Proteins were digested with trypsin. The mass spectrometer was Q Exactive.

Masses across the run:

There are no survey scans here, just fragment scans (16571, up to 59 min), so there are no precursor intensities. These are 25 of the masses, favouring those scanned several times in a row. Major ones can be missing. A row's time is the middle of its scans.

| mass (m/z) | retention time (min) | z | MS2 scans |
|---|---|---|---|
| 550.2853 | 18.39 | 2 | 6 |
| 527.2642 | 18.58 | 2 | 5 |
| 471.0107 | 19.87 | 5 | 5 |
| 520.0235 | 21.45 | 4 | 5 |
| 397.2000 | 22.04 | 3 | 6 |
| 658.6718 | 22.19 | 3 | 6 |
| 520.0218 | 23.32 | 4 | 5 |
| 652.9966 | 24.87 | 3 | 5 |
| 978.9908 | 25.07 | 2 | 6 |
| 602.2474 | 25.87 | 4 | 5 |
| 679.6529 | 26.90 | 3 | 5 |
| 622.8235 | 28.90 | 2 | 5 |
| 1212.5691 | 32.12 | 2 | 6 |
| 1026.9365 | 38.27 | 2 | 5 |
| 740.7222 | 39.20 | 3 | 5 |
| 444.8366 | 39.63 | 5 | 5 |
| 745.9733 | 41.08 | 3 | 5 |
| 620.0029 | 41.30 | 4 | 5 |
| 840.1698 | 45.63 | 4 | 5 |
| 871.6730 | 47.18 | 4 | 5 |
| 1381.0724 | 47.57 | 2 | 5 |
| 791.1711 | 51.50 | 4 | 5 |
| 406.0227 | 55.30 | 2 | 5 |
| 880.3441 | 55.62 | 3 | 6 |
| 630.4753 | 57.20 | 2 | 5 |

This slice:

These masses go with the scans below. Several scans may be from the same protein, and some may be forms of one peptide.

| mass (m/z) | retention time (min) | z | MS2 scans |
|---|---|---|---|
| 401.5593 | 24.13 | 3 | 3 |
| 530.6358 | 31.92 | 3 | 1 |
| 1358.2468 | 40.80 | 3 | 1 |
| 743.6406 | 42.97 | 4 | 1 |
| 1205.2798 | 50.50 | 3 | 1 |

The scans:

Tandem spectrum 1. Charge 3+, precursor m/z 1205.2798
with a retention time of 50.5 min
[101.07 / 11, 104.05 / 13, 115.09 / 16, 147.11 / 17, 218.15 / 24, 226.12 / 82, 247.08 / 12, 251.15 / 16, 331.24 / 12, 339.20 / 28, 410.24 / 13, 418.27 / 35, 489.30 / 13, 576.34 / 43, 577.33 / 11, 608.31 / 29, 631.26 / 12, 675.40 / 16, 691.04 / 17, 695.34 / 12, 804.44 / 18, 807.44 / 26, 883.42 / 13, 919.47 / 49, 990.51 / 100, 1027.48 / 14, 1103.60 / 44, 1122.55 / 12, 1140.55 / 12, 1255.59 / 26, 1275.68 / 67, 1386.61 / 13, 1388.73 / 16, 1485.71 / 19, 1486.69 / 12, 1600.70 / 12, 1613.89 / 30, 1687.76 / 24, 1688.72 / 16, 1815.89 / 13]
Peak assignments: no assignments
Hits: no confident match

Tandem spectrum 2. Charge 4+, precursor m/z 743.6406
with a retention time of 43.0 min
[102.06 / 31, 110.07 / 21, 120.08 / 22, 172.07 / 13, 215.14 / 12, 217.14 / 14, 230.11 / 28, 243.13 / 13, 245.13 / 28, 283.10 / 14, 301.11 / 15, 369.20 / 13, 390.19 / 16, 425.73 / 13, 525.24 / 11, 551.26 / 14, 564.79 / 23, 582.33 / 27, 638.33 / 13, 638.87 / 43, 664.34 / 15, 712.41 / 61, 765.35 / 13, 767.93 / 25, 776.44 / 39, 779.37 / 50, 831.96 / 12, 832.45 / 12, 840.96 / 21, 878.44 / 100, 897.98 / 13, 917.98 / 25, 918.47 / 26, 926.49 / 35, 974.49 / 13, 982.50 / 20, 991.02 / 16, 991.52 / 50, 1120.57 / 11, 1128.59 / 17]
Peak assignments: no assignments
Hits: no confident match

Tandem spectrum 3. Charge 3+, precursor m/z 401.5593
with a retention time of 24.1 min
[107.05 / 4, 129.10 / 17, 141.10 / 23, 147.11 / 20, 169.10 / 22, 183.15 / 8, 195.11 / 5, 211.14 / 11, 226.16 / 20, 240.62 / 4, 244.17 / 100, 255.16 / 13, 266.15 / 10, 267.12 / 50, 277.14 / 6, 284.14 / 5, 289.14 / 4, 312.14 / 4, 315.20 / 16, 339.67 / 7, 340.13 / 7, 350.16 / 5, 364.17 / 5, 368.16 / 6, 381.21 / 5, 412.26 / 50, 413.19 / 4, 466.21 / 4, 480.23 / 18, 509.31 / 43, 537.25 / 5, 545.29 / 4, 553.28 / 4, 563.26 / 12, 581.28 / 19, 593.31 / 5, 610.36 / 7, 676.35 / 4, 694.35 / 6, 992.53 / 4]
Peak assignments: y2 (244.17), y4 (412.26), y5 (509.31), internal AP-CO (141.10), internal AP (169.10), y1 (147.11), y2-H2O (226.16), y1-H2O (129.10), y3 (315.20), y5++ (255.16), internal PPA (266.15), b7 (694.35), internal PP (195.11), b7-H2O (676.35)
Hits:
1. [Gln->pyro-Glu]-QAPQASKPPAPK	fairly confident

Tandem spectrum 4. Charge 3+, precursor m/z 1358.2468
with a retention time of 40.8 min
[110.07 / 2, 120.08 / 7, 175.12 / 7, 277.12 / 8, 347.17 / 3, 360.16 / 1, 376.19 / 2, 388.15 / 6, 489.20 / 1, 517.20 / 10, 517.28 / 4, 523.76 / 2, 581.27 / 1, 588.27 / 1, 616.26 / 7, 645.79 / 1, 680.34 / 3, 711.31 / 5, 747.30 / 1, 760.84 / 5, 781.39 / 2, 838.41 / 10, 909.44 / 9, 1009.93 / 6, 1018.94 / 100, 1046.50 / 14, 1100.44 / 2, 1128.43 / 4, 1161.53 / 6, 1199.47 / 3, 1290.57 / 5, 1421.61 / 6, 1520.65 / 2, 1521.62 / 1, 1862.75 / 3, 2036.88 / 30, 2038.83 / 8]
Peak assignments: no assignments
Hits: unidentified

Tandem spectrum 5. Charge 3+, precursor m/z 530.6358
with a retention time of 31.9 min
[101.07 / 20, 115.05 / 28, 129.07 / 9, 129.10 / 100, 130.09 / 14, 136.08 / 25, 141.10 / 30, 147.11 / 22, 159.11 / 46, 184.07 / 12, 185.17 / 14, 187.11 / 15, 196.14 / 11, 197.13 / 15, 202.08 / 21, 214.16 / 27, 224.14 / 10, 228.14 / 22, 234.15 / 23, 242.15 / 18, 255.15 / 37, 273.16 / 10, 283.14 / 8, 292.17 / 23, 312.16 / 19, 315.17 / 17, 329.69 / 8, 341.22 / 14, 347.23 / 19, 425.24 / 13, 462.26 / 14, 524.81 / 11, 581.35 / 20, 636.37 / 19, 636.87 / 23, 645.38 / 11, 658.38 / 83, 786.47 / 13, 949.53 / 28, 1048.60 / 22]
Peak assignments: y1-H2O (129.10), y6 (658.38), internal SV-CO (159.11), b1 (115.05), y8 (949.53), internal QI-CO (214.16), imm Y (136.08), y2 (234.15), y11-NH3++ (636.87), internal YK (292.17), y1 (147.11), y9 (1048.60), internal VQ (228.14), b2 (202.08), imm Q (101.07), y10++ (581.35), internal PVD (312.16), y11-H2O++ (636.37), y3 (347.23), internal QI (242.15), internal SVQ (315.17), internal SV (187.11), internal PV (197.13), y4 (462.26), internal VQI (341.22), y1-NH3 (130.09), internal PVDL (425.24), y7 (786.47), b2-H2O (184.07), y11++ (645.38), y9++ (524.81), a3 (273.16), y6++ (329.69), b3-H2O (283.14)
Hits:
1. [Carbamidomethyl]-GSVQIVYKPVDLSK	leaning
From: Microtubule-associated protein tau (MAPT, P10636), if the peptide is right

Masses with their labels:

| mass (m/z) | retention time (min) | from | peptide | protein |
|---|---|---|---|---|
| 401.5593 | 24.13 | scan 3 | [Gln->pyro-Glu]-QAPQASKPPAPK | - |
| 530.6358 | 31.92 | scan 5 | [Carbamidomethyl]-GSVQIVYKPVDLSK (uncertain) | MAPT, if the peptide is right |
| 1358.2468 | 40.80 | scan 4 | unknown | - |
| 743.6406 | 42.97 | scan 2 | unknown | - |
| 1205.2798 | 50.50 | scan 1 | unknown | - |